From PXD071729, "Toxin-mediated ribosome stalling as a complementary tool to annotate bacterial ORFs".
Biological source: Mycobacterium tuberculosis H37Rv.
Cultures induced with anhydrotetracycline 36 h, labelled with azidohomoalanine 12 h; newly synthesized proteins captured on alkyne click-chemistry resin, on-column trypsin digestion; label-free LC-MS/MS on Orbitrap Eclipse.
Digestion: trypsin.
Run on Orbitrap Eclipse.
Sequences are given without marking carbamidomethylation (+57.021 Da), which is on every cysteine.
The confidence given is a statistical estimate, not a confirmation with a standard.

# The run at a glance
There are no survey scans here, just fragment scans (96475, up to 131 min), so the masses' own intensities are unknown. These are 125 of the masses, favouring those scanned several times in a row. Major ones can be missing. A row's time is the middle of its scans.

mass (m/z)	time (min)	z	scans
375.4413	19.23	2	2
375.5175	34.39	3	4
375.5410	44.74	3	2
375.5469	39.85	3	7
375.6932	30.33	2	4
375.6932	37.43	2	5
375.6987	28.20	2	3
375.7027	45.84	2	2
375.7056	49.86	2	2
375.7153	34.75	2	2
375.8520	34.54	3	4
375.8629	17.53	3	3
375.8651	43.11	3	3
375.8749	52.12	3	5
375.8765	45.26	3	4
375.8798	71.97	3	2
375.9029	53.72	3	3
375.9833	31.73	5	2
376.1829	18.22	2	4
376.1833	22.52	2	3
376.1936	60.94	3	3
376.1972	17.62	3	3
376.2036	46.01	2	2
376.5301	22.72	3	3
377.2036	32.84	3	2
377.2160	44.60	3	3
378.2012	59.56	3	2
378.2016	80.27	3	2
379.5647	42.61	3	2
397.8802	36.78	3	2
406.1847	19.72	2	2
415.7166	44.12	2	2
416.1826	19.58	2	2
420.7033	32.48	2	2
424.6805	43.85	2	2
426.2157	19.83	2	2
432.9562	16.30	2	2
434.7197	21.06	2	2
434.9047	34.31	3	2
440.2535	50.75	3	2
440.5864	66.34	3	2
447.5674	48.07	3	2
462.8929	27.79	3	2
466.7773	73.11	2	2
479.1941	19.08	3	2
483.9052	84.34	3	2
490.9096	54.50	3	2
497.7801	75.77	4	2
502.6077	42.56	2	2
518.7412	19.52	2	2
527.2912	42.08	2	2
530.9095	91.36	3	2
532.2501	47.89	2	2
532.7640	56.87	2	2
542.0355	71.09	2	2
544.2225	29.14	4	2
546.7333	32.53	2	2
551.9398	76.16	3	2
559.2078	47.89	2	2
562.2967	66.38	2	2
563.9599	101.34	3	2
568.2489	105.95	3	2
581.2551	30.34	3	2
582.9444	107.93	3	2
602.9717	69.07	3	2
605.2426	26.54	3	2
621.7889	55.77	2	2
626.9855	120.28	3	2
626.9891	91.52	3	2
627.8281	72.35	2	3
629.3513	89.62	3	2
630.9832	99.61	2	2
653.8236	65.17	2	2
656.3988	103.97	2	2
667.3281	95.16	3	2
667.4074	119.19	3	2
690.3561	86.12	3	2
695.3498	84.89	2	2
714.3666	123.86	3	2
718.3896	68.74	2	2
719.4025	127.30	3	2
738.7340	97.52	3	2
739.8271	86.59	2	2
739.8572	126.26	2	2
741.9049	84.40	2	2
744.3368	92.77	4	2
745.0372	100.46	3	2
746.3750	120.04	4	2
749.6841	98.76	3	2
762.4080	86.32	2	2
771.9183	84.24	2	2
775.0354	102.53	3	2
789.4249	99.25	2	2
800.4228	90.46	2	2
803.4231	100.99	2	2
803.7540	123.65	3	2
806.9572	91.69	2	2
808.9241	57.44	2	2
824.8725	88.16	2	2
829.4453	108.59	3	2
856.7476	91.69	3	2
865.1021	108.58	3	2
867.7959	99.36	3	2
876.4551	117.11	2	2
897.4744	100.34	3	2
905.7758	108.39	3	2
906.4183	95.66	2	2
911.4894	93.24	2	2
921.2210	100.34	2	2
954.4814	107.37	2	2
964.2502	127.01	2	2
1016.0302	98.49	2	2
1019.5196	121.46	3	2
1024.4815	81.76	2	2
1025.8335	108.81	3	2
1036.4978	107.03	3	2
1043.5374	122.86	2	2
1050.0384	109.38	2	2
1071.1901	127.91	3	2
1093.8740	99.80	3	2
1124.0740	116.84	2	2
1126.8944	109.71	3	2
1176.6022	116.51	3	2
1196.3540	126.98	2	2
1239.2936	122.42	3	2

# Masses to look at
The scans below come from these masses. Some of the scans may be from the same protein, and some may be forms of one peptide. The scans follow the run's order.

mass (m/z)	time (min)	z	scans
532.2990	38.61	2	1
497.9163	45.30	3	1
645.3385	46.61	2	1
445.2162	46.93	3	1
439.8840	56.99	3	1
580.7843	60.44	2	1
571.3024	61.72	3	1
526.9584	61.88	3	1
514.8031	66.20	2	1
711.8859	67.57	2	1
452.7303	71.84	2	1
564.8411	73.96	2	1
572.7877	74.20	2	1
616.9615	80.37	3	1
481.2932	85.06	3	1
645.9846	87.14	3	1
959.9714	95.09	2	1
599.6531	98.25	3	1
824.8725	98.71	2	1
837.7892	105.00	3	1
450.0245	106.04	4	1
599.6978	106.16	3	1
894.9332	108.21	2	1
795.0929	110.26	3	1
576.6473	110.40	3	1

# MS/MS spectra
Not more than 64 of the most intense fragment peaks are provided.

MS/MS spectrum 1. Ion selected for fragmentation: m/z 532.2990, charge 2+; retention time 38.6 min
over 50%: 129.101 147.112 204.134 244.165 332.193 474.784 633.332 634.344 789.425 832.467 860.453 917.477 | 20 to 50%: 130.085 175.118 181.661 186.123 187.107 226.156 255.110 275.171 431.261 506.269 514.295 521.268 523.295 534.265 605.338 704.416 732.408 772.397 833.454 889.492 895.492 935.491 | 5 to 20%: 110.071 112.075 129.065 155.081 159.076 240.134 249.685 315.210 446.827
Annotated peaks:
147.112: y1
204.134: y2
275.171: y3
332.193: y4
431.261: y5
474.784: y9^2
534.265: b4
633.332: b5
732.408: b6
789.425: b7
860.453: b8
917.477: b9
129.101: y1-H2O
130.085: y1-NH3
186.123: y2-H2O
187.107: y2-NH3
255.110: b2-NH3
772.397: b7-NH3
506.269: a4
605.338: a5
832.467: a8
889.492: a9
523.295: parent-H2O^2
129.065: int GA
First choice: DRYVVVGAGK
Conf.: secure, 99%

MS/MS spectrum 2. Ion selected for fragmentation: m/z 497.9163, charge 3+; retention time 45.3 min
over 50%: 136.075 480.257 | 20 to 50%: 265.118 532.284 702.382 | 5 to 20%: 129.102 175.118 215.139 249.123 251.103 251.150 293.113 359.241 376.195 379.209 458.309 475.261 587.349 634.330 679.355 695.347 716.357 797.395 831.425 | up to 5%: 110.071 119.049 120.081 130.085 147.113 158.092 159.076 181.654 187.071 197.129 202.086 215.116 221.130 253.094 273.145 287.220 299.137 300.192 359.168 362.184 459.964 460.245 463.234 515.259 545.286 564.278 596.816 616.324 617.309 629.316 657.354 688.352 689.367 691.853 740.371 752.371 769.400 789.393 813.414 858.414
Annotated peaks:
175.118: y1
376.195: y3
475.261: y4
532.284: y5
695.347: y6
858.414: y7
251.150: b2
379.209: b3
634.330: b6
797.395: b7
158.092: y1-NH3
359.168: y3-NH3
515.259: y5-NH3
362.184: b3-NH3
545.286: b5-H2O
273.145: b5-H2O^2
616.324: b6-H2O
617.309: b6-NH3
769.400: a7
159.076: int SA
110.071: H immonium
136.075: Y immonium
First choice: LHQPSAYYGVNSR
Conf.: secure, 99%

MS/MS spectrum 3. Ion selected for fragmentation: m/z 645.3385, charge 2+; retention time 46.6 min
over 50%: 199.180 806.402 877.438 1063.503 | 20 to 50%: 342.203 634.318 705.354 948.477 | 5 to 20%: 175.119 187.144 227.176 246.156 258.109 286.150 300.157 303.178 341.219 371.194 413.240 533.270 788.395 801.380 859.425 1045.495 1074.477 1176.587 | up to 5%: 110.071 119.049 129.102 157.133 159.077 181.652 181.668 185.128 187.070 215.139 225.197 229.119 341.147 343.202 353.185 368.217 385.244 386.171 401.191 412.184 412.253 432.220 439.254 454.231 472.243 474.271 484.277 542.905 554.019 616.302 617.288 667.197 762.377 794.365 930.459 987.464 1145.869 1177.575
Annotated peaks:
175.119: y1
303.178: y2
432.220: y3
533.270: y4
634.318: y5
705.354: y6
353.185: y6^2
806.402: y7
877.438: y8
948.477: y9
1063.503: y10
1176.587: y11
227.176: b2
342.203: b3
413.240: b4
484.277: b5
286.150: y2-NH3
616.302: y5-H2O
617.288: y5-NH3
788.395: y7-H2O
859.425: y8-H2O
930.459: y9-H2O
1045.495: y10-H2O
199.180: a2
385.244: a4
159.077: int DA-CO
187.070: int DA
229.119: int LD
258.109: int EQ
300.157: int LDA
371.194: int LDAA
First choice: LLDAATATTEQR
Conf.: secure, 99%

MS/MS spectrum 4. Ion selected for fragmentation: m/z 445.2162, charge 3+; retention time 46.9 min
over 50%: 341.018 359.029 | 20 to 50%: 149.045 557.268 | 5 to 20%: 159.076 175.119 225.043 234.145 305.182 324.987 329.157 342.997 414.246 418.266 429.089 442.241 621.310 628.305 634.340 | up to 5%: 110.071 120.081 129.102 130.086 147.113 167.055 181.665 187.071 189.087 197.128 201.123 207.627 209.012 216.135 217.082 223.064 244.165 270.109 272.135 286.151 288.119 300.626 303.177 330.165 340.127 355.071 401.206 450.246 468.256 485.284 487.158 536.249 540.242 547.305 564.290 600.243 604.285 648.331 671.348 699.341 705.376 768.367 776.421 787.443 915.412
Annotated peaks:
175.119: y1
303.177: y2
450.246: y3
564.290: y4
621.310: y5
600.243: b5
300.626: b5^2
286.151: y2-NH3
604.285: y5-NH3
197.128: b2-CH4SO
536.249: b5-CH4SO
110.071: H immonium
120.081: F immonium
First choice: LM[Oxidation]HSDLGNFQR
Conf.: probable, 90%
Likely interfering peptide: RDGIDAASEIASK (3+), giving y1 147.113, y2 234.145, b2 272.135, y3 305.182, b3 329.157, y4 418.266, b4 442.241, y5 547.305, b5 557.268, b6 628.305, y6 634.340, b7 699.341, y7 705.376, b9 915.412

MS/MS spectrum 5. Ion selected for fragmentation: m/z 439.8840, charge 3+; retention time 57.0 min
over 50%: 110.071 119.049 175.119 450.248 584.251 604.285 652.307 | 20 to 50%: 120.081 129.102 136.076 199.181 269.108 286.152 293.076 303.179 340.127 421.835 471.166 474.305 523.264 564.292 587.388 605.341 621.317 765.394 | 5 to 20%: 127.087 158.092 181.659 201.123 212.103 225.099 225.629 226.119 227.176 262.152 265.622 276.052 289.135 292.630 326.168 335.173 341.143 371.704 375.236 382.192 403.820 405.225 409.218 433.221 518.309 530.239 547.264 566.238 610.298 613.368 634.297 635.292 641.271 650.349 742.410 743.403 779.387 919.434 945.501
Compared with scan 4, this peptide measures about 16.00 Da lighter. Recurring here: that scan's y1, y2, y3, y4 and y5. Shifted by that mass, divided by the ion's charge: scan 4's b5 to 584.251, b5^2 to 292.630.
Annotated peaks:
175.119: y1
303.179: y2
450.248: y3
225.629: y3^2
564.292: y4
621.317: y5
382.192: b3
584.251: b5
292.630: b5^2
158.092: y1-NH3
286.152: y2-NH3
433.221: y3-NH3
547.264: y4-NH3
604.285: y5-NH3
919.434: y8-NH3
566.238: b5-H2O
340.127: int HSD
471.166: int MHSD
110.071: H immonium
120.081: F immonium
First choice: LMHSDLGNFQR
Conf.: secure, 99%

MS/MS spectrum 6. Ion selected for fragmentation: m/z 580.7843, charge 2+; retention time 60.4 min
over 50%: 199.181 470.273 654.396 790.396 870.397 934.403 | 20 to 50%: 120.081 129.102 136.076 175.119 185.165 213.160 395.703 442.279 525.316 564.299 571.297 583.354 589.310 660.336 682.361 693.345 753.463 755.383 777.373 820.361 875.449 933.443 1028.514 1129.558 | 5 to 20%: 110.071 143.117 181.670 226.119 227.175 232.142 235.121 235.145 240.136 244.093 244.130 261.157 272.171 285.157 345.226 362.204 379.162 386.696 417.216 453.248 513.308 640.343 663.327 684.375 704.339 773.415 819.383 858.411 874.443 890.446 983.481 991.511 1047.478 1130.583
Annotated peaks:
175.119: y1
232.142: y2
345.226: y3
442.279: y4
589.310: y5
704.339: y6
819.383: y7
934.403: y8
1047.478: y9
227.175: b2
525.316: y5-CH4SO
640.343: y6-CH4SO
870.397: y8-CH4SO
983.481: y9-CH4SO
199.181: a2
First choice: LLDDDM[Oxidation]PLGR
Conf.: secure, 99%
Likely interfering peptide: DKIGVM[Oxidation]FGSPETTTGGK (3+), giving b2 244.130, y3 261.157, y4 362.204, b5 513.308, y6 564.299, b6 660.336, y7 693.345, y8 790.396

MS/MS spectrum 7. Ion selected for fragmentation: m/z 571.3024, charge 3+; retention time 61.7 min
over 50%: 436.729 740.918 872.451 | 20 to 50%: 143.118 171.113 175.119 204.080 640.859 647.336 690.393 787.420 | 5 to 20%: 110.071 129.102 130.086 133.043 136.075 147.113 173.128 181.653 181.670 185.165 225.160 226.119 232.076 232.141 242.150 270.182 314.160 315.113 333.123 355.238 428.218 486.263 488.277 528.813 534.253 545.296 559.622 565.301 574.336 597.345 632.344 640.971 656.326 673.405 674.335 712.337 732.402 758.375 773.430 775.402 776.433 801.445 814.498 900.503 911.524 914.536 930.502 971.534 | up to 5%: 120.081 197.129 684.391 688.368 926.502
Annotated peaks:
175.119: y1
814.498: y6
528.813: y8^2
597.345: y9^2
640.859: y10^2
690.393: y11^2
740.918: y12^2
776.433: y13^2
232.076: b2
333.123: b3
926.502: y7-NH3
632.344: y10-NH3^2
732.402: y12-NH3^2
315.113: b3-H2O
133.043: a1
204.080: a2
565.301: parent-H2O^3
110.071: H immonium
First choice: CATVSHLELEQLRR
Conf.: secure, 99%
Likely interfering peptide: VAAIIEPDVSK (2+), giving y1 147.113, b2 171.113, b3 242.150, b4 355.238, y5 545.296, y6 674.335, y7 787.420, y8 900.503

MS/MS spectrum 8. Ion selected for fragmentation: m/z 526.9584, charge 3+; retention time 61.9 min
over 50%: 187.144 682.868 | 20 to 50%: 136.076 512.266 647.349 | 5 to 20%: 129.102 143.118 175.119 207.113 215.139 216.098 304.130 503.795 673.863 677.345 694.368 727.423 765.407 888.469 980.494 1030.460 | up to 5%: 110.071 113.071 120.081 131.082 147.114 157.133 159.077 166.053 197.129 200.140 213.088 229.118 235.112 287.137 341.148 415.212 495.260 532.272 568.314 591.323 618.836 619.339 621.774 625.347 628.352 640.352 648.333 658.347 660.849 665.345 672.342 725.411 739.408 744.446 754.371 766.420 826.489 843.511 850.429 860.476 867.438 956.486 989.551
Annotated peaks:
175.119: y1
744.446: y6
843.511: y7
503.795: y8^2
568.314: y9^2
618.836: y10^2
647.349: y11^2
682.868: y12^2
739.408: y13^2
215.139: b2
628.352: y5-NH3
727.423: y6-NH3
826.489: y7-NH3
989.551: y8-NH3
673.863: y12-H2O^2
197.129: b2-H2O
694.368: b13-NH3^2
187.144: a2
131.082: int GT-CO
159.077: int GT
136.076: Y immonium
619.339: y10^2+i
First choice: TLAGTEYVVTVNRR
Conf.: secure, 99%

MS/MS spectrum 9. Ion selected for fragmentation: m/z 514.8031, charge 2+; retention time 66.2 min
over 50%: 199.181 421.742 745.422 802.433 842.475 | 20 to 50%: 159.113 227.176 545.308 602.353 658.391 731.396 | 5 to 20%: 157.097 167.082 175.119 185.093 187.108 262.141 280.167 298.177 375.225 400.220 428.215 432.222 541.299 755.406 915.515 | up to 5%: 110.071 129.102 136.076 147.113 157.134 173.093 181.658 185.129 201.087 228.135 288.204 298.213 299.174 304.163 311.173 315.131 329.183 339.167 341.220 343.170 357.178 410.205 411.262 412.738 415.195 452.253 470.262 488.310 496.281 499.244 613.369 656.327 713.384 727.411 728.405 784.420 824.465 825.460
Annotated peaks:
147.113: y1
262.141: y2
375.225: y3
488.310: y4
602.353: y6
731.396: y7
802.433: y8
915.515: y9
227.176: b2
298.213: b3
541.299: b6
129.102: y1-H2O
713.384: y7-H2O
784.420: y8-H2O
199.181: a2
228.135: int GGL
315.131: int AEGG
341.220: int GGLI
357.178: int EGGL
First choice: LLAEGGLIDK
Conf.: secure, 99%
Likely interfering peptide: SVPSLLQER (2+), giving y1 175.119, b2 187.108, y2 304.163, y3 432.222, y4 545.308, y5 658.391, y6 745.422, y7 842.475

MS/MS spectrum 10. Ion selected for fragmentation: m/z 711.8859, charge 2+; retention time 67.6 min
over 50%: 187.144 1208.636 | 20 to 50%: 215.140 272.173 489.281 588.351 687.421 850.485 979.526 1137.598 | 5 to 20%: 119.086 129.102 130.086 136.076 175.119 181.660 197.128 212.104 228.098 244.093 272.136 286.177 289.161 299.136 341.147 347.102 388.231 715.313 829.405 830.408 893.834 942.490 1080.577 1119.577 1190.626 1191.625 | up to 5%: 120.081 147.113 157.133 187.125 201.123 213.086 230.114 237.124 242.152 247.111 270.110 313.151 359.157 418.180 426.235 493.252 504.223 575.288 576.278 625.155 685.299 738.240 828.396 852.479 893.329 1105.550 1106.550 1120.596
Relative to scan 8, this peptide measures about 156.10 Da lighter. Shared peaks include that scan's b2 and y1. Shifted by that mass: that scan's y6 to 588.351 (y5 here), y7 to 687.421 (y6 here).
Annotated peaks:
175.119: y1
289.161: y2
388.231: y3
489.281: y4
588.351: y5
687.421: y6
850.485: y7
979.526: y8
1080.577: y9
1137.598: y10
1208.636: y11
215.140: b2
286.177: b3
272.136: y2-NH3
1119.577: y10-H2O
1190.626: y11-H2O
197.128: b2-H2O
426.235: b5-H2O
187.144: a2
201.123: int VT
212.104: int AGT-H2O
230.114: int AGT
242.152: int LAG
359.157: int AGTE
136.076: Y immonium
First choice: TLAGTEYVVTVNR
Conf.: secure, 99%

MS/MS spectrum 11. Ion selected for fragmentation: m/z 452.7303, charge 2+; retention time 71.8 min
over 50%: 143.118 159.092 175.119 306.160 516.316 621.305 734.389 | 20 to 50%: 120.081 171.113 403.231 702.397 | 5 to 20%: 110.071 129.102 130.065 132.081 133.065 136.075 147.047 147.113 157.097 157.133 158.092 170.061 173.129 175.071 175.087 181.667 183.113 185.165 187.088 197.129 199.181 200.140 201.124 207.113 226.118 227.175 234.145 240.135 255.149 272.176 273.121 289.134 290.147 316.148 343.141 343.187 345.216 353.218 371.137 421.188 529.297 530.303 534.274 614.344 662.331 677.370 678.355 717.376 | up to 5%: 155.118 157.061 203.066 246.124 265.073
Annotated peaks:
175.119: y1
290.147: y2
403.231: y3
516.316: y4
702.397: y5
203.066: b2
158.092: y1-NH3
273.121: y2-NH3
343.187: y5-NH3^2
371.137: b3-H2O
175.071: a2
159.092: W immonium
First choice: DSWLIDR
Conf.: secure, 99%
Likely interfering peptide: AVISLDMR (2+), giving b2 171.113, y2 306.160, y3 421.188, y4 534.274, y5 621.305, y6 734.389

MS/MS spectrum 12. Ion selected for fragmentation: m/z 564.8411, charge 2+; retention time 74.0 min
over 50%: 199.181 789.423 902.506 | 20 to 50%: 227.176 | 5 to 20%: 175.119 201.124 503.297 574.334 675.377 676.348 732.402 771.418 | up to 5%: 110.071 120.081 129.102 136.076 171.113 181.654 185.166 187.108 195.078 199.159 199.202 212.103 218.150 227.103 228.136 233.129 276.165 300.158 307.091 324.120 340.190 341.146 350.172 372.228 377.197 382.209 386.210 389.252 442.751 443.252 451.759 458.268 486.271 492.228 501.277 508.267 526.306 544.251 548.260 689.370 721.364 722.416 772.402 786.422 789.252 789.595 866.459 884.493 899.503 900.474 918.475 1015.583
Annotated peaks:
175.119: y1
276.165: y2
389.252: y3
503.297: y4
574.334: y5
675.377: y6
732.402: y7
789.423: y8
902.506: y9
451.759: y9^2
1015.583: y10
227.176: b2
372.228: y3-NH3
486.271: y4-NH3
771.418: y8-H2O
772.402: y8-NH3
386.210: y8-H2O^2
884.493: y9-H2O
442.751: y9-H2O^2
722.416: b8-H2O
199.181: a2
171.113: int LG
228.136: int NL
First choice: LLLGGTANLTR
Conf.: secure, 99%
Likely interfering peptide: NPELLADMAR (2+), giving b2 212.103, b3 341.146, y3 377.197, y4 492.228, y6 676.348, y8 918.475

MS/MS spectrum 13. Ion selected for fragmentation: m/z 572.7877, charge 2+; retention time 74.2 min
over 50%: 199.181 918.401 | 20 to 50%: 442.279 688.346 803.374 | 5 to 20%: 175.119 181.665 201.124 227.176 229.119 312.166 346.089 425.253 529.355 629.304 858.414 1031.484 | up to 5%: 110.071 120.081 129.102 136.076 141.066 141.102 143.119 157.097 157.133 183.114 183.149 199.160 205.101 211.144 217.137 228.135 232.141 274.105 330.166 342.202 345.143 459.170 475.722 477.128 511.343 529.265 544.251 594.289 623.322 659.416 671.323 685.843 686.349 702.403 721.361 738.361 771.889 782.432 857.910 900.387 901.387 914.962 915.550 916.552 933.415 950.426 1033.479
Relative to scan 6, the neutral mass is about 15.99 Da lighter. The peaks in common include scan 6's b2, y1, y2 and y4. Shifted by that mass: scan 6's y6 to 688.346, y7 to 803.374, y8 to 918.401, y9 to 1031.484.
Annotated peaks:
175.119: y1
232.141: y2
442.279: y4
688.346: y6
803.374: y7
918.401: y8
1031.484: y9
227.176: b2
342.202: b3
425.253: y4-NH3
671.323: y6-NH3
900.387: y8-H2O
199.181: a2
183.149: int PL-CO
201.124: int LD-CO
211.144: int PL
229.119: int LD
346.089: int DDD
459.170: int LDDD
477.128: int DDDM
First choice: LLDDDMPLGR
Conf.: secure, 99%

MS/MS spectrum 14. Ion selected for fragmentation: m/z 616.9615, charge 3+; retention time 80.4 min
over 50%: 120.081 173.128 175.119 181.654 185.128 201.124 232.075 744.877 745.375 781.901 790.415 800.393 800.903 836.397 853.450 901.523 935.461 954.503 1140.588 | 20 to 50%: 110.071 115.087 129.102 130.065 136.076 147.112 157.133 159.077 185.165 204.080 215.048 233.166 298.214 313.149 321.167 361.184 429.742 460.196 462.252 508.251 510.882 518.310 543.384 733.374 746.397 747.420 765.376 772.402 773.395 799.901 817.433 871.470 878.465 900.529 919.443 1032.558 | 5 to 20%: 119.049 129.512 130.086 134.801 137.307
Annotated peaks:
175.119: y1
518.310: y4
853.450: y7
954.503: y8
1140.588: y9
744.877: y13^2
232.075: b2
799.901: y14-H2O^2
800.393: y14-NH3^2
204.080: a2
110.071: H immonium
120.081: F immonium
136.076: Y immonium
745.375: y13^2+i
First choice: ACQPGGHWTTAYPFVR at M+1
Conf.: probable, 90%

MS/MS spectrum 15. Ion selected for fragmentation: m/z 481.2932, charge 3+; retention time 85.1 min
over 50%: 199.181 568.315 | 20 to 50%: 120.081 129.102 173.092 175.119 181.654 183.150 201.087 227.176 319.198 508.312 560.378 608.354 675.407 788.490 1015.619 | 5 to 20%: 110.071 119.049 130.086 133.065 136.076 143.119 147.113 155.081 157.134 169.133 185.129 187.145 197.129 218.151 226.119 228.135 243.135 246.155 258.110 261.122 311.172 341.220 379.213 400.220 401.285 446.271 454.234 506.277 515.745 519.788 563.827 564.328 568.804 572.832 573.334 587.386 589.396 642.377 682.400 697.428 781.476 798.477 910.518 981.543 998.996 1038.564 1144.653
Against scan 9, this peptide measures about 413.27 Da heavier. The peaks in common include scan 9's b2 and y1. Moved by the same mass: scan 9's y2 to 675.407 (y6 here), y3 to 788.490 (y7 here), y6 to 1015.619 (y10 here), y7 to 1144.653 (y11 here).
Annotated peaks:
147.113: y1
218.151: y2
319.198: y3
560.378: y5
675.407: y6
788.490: y7
1015.619: y10
508.312: y10^2
1144.653: y11
572.832: y11^2
608.354: y12^2
227.176: b2
129.102: y1-H2O
130.086: y1-NH3
563.827: y11-H2O^2
199.181: a2
228.135: int GGL
258.110: int AEG
341.220: int GGLI
564.328: y11-H2O^2+i
573.334: y11^2+i
First choice: LLAEGGLIDKITAK
Conf.: secure, 99%

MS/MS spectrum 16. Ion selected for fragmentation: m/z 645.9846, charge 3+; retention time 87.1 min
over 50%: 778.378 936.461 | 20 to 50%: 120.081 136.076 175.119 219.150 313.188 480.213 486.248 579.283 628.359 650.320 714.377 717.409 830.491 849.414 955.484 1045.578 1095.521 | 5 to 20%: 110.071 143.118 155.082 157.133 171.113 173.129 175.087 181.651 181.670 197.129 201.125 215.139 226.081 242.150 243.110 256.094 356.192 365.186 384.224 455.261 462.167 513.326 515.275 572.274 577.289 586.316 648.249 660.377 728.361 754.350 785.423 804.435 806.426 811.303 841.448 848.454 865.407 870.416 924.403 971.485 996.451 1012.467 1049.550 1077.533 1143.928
Annotated peaks:
365.186: y3
480.213: y4
579.283: y5
650.320: y6
778.378: y8
849.414: y9
242.150: b3
313.188: b4
384.224: b5
455.261: b6
728.361: b9
841.448: b10
955.484: b11
201.125: y2-NH3
586.316: y6-CH4SO
714.377: y8-CH4SO
First choice: AGLAAADTGLNMAGAAVDM[Oxidation]AK at M+1
Conf.: secure, 99%

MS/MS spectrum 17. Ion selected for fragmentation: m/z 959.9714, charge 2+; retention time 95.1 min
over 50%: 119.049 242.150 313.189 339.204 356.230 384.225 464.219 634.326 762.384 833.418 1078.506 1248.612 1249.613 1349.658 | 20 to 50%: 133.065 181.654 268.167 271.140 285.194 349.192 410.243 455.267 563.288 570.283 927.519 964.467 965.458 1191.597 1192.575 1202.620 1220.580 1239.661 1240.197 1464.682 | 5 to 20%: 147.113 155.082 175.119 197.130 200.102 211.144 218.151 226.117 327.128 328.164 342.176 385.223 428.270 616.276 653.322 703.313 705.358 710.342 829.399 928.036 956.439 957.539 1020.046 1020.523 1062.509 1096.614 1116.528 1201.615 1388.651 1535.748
Annotated peaks:
147.113: y1
218.151: y2
349.192: y3
464.219: y4
563.288: y5
634.326: y6
705.358: y7
762.384: y8
833.418: y9
964.467: y10
1078.506: y11
1191.597: y12
1248.612: y13
1349.658: y14
1464.682: y15
242.150: b3
313.189: b4
384.225: b5
455.267: b6
570.283: b7
653.322: b8-H2O
710.342: b9-H2O
285.194: a4
356.230: a5
200.102: int AGA
271.140: int AGAA
1249.613: y13+i
First choice: AGLAAADTGLNMAGAAVDMAK
Conf.: secure, 99%

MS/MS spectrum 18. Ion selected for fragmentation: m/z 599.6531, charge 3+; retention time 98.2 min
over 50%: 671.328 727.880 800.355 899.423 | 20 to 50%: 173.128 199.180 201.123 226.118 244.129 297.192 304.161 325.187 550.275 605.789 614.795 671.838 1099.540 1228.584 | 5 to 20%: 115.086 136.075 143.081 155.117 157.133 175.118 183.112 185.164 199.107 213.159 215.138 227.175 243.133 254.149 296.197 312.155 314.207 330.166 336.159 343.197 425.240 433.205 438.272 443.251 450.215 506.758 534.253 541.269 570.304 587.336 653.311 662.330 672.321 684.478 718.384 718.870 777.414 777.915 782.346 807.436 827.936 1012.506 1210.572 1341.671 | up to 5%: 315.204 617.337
Annotated peaks:
175.118: y1
304.161: y2
433.205: y3
534.253: y4
336.159: y5^2
800.355: y6
899.423: y7
450.215: y7^2
1012.506: y8
506.758: y8^2
1099.540: y9
550.275: y9^2
1228.584: y10
614.795: y10^2
1341.671: y11
727.880: y12^2
777.414: y13^2
827.936: y14^2
143.081: b2
244.129: b3
343.197: b4
782.346: y6-H2O
541.269: y9-H2O^2
1210.572: y10-H2O
605.789: y10-H2O^2
662.330: y11-H2O^2
718.870: y12-H2O^2
226.118: b3-H2O
325.187: b4-H2O
438.272: b5-H2O
115.086: a2
315.204: a4
173.128: int TV-CO
183.112: int TV-H2O
185.164: int VL-CO
199.180: int LL-CO
201.123: int TV
213.159: int VL
215.138: int LE-CO
227.175: int LL
243.133: int LE
296.197: int TVL-H2O
312.155: int LES-H2O
314.207: int TVL
330.166: int LES
443.251: int LLES
777.915: y13^2+i
First choice: AATVLLESLVEHTEER
Conf.: secure, 99%

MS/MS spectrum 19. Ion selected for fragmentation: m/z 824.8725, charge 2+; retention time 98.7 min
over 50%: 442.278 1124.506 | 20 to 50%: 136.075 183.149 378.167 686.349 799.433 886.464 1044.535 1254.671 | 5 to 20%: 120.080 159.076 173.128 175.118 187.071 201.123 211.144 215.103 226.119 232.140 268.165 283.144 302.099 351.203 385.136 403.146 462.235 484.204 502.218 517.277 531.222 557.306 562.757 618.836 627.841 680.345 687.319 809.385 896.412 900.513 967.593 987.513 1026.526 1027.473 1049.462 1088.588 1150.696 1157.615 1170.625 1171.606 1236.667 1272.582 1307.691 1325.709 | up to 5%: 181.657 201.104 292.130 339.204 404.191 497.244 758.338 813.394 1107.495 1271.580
Annotated peaks:
175.118: y1
232.140: y2
404.191: y4
517.277: y5
680.345: y6
809.385: y7
896.412: y8
1124.506: y10
562.757: y10^2
1271.580: y11
215.103: b2
378.167: b3
1107.495: y10-NH3
120.080: F immonium
136.075: Y immonium
1272.582: y11+i
First choice: VDYFPMSEYLGDGR
Conf.: secure, 99%
Likely interfering peptide: DADTVNAASGFVAPLGTSIEDPVAR (3+), giving b2 187.071, b3 302.099, b4 403.146, y4 442.278, b5 502.218, y5 557.306, y6 686.349, b8 758.338, y7 799.433, y8 886.464, y9 987.513, y10 1044.535, b11 1049.462, y11 1157.615, y12 1254.671, y13 1325.709

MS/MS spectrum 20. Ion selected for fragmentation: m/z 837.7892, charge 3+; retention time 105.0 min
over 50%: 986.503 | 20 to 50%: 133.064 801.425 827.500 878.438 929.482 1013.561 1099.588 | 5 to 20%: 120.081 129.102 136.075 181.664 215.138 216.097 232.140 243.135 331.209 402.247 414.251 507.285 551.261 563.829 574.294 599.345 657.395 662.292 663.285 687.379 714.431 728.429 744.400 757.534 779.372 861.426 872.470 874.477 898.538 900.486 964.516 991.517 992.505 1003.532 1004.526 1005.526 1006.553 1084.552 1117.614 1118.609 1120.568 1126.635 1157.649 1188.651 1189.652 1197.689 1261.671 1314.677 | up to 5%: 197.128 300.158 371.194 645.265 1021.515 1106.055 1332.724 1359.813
Annotated peaks:
232.140: y2
331.209: y3
402.247: y4
574.294: y6
687.379: y7
744.400: y8
801.425: y9
872.470: y10
929.482: y11
986.503: y12
1099.588: y13
1314.677: y15
657.395: b7
728.429: b8
827.500: b9
414.251: b9^2
898.538: b10
1013.561: b11
507.285: b11^2
1126.635: b12
563.829: b12^2
1197.689: b13
599.345: b13^2
216.097: int SQ
300.158: int ADL
371.194: int ADLA
First choice: KLSAASVAVADLASQLGGAGGLGDAVGR
Conf.: secure, 99%

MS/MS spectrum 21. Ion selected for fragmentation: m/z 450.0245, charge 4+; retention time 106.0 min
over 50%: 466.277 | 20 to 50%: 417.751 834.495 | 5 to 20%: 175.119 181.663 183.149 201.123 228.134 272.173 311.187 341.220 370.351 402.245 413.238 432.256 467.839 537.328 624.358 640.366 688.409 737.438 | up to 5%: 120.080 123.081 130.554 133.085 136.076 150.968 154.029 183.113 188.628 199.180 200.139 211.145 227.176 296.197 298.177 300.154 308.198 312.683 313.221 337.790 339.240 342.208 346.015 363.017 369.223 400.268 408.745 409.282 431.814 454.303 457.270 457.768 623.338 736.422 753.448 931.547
Annotated peaks:
175.119: y1
272.173: y2
400.268: y3
537.328: y4
624.358: y5
312.683: y5^2
737.438: y6
369.223: y6^2
834.495: y7
417.751: y7^2
931.547: y8
466.277: y8^2
311.187: y8^3
228.134: b2
341.220: b3
454.303: b4
640.366: b6
753.448: b7
408.745: y7-H2O^2
457.270: y8-H2O^2
457.768: y8-NH3^2
623.338: b6-NH3
736.422: b7-NH3
200.139: a2
313.221: a3
183.113: int LS-H2O
183.149: int LP-CO
199.180: int LL-CO
201.123: int LS
211.145: int LP
227.176: int LL
298.177: int PLS
300.154: int LAD
308.198: int LPP
413.238: int LLAD
First choice: LNLLADLLPPLSHKPR
Conf.: secure, 99%

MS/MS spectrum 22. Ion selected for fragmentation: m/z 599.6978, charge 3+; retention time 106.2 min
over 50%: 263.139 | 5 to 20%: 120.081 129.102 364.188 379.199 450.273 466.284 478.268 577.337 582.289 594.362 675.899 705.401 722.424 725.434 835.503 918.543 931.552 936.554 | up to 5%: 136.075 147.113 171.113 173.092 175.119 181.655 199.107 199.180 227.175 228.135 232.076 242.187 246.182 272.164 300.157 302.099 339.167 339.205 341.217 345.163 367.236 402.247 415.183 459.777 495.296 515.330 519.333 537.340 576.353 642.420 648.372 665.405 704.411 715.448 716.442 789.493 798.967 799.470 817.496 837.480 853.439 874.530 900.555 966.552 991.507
The same neutral mass as scan 21, in a different charge state and at about the same time. Recurring here: scan 21's b2, b3, y1, y8 and y8^2.
Annotated peaks:
175.119: y1
931.552: y8
466.284: y8^2
228.135: b2
341.217: b3
First choice: LNLLADLLPPLSHKPR
Conf.: probable, 90%

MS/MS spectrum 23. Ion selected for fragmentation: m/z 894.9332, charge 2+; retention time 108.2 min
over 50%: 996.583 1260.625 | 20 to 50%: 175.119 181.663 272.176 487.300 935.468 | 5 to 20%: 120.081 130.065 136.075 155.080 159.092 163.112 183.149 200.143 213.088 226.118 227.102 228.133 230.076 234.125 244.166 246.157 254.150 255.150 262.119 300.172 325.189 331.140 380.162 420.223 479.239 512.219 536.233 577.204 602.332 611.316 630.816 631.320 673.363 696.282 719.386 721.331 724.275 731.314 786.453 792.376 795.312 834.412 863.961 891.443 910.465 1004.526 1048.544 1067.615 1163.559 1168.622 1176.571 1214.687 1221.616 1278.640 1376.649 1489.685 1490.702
Annotated peaks:
175.119: y1
246.157: y2
420.223: y4
719.386: y6
834.412: y7
935.468: y8
1048.544: y9
1260.625: y11
630.816: y11^2
1489.685: y13
300.172: b2
512.219: b4-NH3
272.176: a2
159.092: W immonium
631.320: y11^2+i
First choice: WLNDPDLTDWLSSAR
Conf.: secure, 99%
Likely interfering peptide: LGTALGANGATLAGLAGVGDLVATCTSPR (3+), giving y6 721.331, y8 891.443, y9 1004.526, y11 1176.571

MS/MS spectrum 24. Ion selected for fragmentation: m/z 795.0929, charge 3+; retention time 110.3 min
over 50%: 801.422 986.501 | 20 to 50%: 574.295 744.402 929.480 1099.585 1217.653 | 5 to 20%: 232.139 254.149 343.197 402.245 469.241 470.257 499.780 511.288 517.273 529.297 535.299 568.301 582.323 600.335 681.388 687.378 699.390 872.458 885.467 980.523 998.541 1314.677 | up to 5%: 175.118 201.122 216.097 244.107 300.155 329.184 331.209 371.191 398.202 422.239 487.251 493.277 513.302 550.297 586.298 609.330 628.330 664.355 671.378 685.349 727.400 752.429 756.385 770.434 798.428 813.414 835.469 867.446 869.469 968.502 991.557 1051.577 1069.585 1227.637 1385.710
Against scan 20, the neutral mass is about 128.09 Da lighter. The peaks in common include that scan's y7, y8, y9, y10, y11, y12, y13 and y15. Moved by the same mass: that scan's b7 to 529.297 (b6 here), b8 to 600.335 (b7 here), b10 to 770.434 (b9 here), b11 to 885.467 (b10 here), b13 to 1069.585 (b12 here).
Annotated peaks:
175.118: y1
232.139: y2
331.209: y3
402.245: y4
517.273: y5
574.295: y6
687.378: y7
744.402: y8
801.422: y9
872.458: y10
929.480: y11
986.501: y12
1099.585: y13
550.297: y13^2
1227.637: y14
1314.677: y15
1385.710: y16
201.122: b2
343.197: b4
529.297: b6
600.335: b7
770.434: b9
885.467: b10
1069.585: b12
254.149: b3-H2O
511.288: b6-H2O
582.323: b7-H2O
681.388: b8-H2O
752.429: b9-H2O
1051.577: b12-H2O
216.097: int SQ
300.155: int ADL
329.184: int SQL
371.191: int ADLA
First choice: LSAASVAVADLASQLGGAGGLGDAVGR
Conf.: secure, 99%

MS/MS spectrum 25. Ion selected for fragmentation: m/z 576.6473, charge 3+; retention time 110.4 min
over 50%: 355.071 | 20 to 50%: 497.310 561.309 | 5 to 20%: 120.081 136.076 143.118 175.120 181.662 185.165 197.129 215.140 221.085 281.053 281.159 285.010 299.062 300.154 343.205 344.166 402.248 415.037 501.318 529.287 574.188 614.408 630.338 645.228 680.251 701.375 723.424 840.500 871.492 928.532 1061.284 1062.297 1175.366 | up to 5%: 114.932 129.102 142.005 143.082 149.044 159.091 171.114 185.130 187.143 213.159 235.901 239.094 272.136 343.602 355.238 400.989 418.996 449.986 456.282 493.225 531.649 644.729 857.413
Annotated peaks:
175.120: y1
343.205: y3
529.287: y4
630.338: y5
701.375: y6
871.492: y8
159.091: W immonium
First choice: MNLGQTLVGIATWPAR
Conf.: favoured, 80%

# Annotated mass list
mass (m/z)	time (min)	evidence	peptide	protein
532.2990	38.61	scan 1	DRYVVVGAGK	Rv2000
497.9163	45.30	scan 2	LHQPSAYYGVNSR	Rv2000
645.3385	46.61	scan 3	LLDAATATTEQR	Rv2000
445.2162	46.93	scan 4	LM[Oxidation]HSDLGNFQR	Rv2000
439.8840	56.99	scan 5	LMHSDLGNFQR	Rv2000
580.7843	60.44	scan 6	LLDDDM[Oxidation]PLGR	Uncharacterized protein (P71813)
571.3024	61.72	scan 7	CATVSHLELEQLRR	Rv2000
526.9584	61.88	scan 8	TLAGTEYVVTVNRR	Rv2000
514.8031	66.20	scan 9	LLAEGGLIDK	Uncharacterized protein (P71813)
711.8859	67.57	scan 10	TLAGTEYVVTVNR	Rv2000
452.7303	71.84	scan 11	DSWLIDR	Rv2000
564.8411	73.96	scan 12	LLLGGTANLTR	hrcA
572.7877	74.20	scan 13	LLDDDMPLGR	Uncharacterized protein (P71813)
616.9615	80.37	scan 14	ACQPGGHWTTAYPFVR at M+1	Rv2000
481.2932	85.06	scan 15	LLAEGGLIDKITAK	Uncharacterized protein (P71813)
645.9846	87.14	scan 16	AGLAAADTGLNMAGAAVDM[Oxidation]AK at M+1	Uncharacterized protein (P71813)
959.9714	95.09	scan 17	AGLAAADTGLNMAGAAVDMAK	Uncharacterized protein (P71813)
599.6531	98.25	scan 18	AATVLLESLVEHTEER	hrcA
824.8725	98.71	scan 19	VDYFPMSEYLGDGR	Rv2000
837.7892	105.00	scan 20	KLSAASVAVADLASQLGGAGGLGDAVGR	hrcA
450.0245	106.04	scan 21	LNLLADLLPPLSHKPR	Rv2000
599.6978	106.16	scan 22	LNLLADLLPPLSHKPR	Rv2000
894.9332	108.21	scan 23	WLNDPDLTDWLSSAR	Rv2000
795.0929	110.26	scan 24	LSAASVAVADLASQLGGAGGLGDAVGR	hrcA
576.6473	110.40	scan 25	MNLGQTLVGIATWPAR (uncertain)	Uncharacterized protein (P71813), if the peptide is right

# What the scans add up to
- Scans 1, 2, 3, 4, 5, 7, 8, 10, 11, 14, 19, 21, 22 and 23: 12 peptides of Uncharacterized protein Rv2000 (Rv2000, P9WLN7). These scans cover residues 107-135, 178-191, 194-207, 247-256, 282-288, 345-358, 462-503 and 526-537 of its 537 residues.
- Scans 6, 9, 13, 15, 16 and 17: 4 peptides of Uncharacterized protein (Rv0756c, P71813). These scans cover residues 17-37, 71-80 and 151-164 of its 241 residues. Scan 25 may belong here too.
- Scans 12, 18, 20 and 24: 4 peptides of Heat-inducible transcription repressor HrcA (hrcA, P9WMK3). These scans cover residues 190-244 of its 343 residues.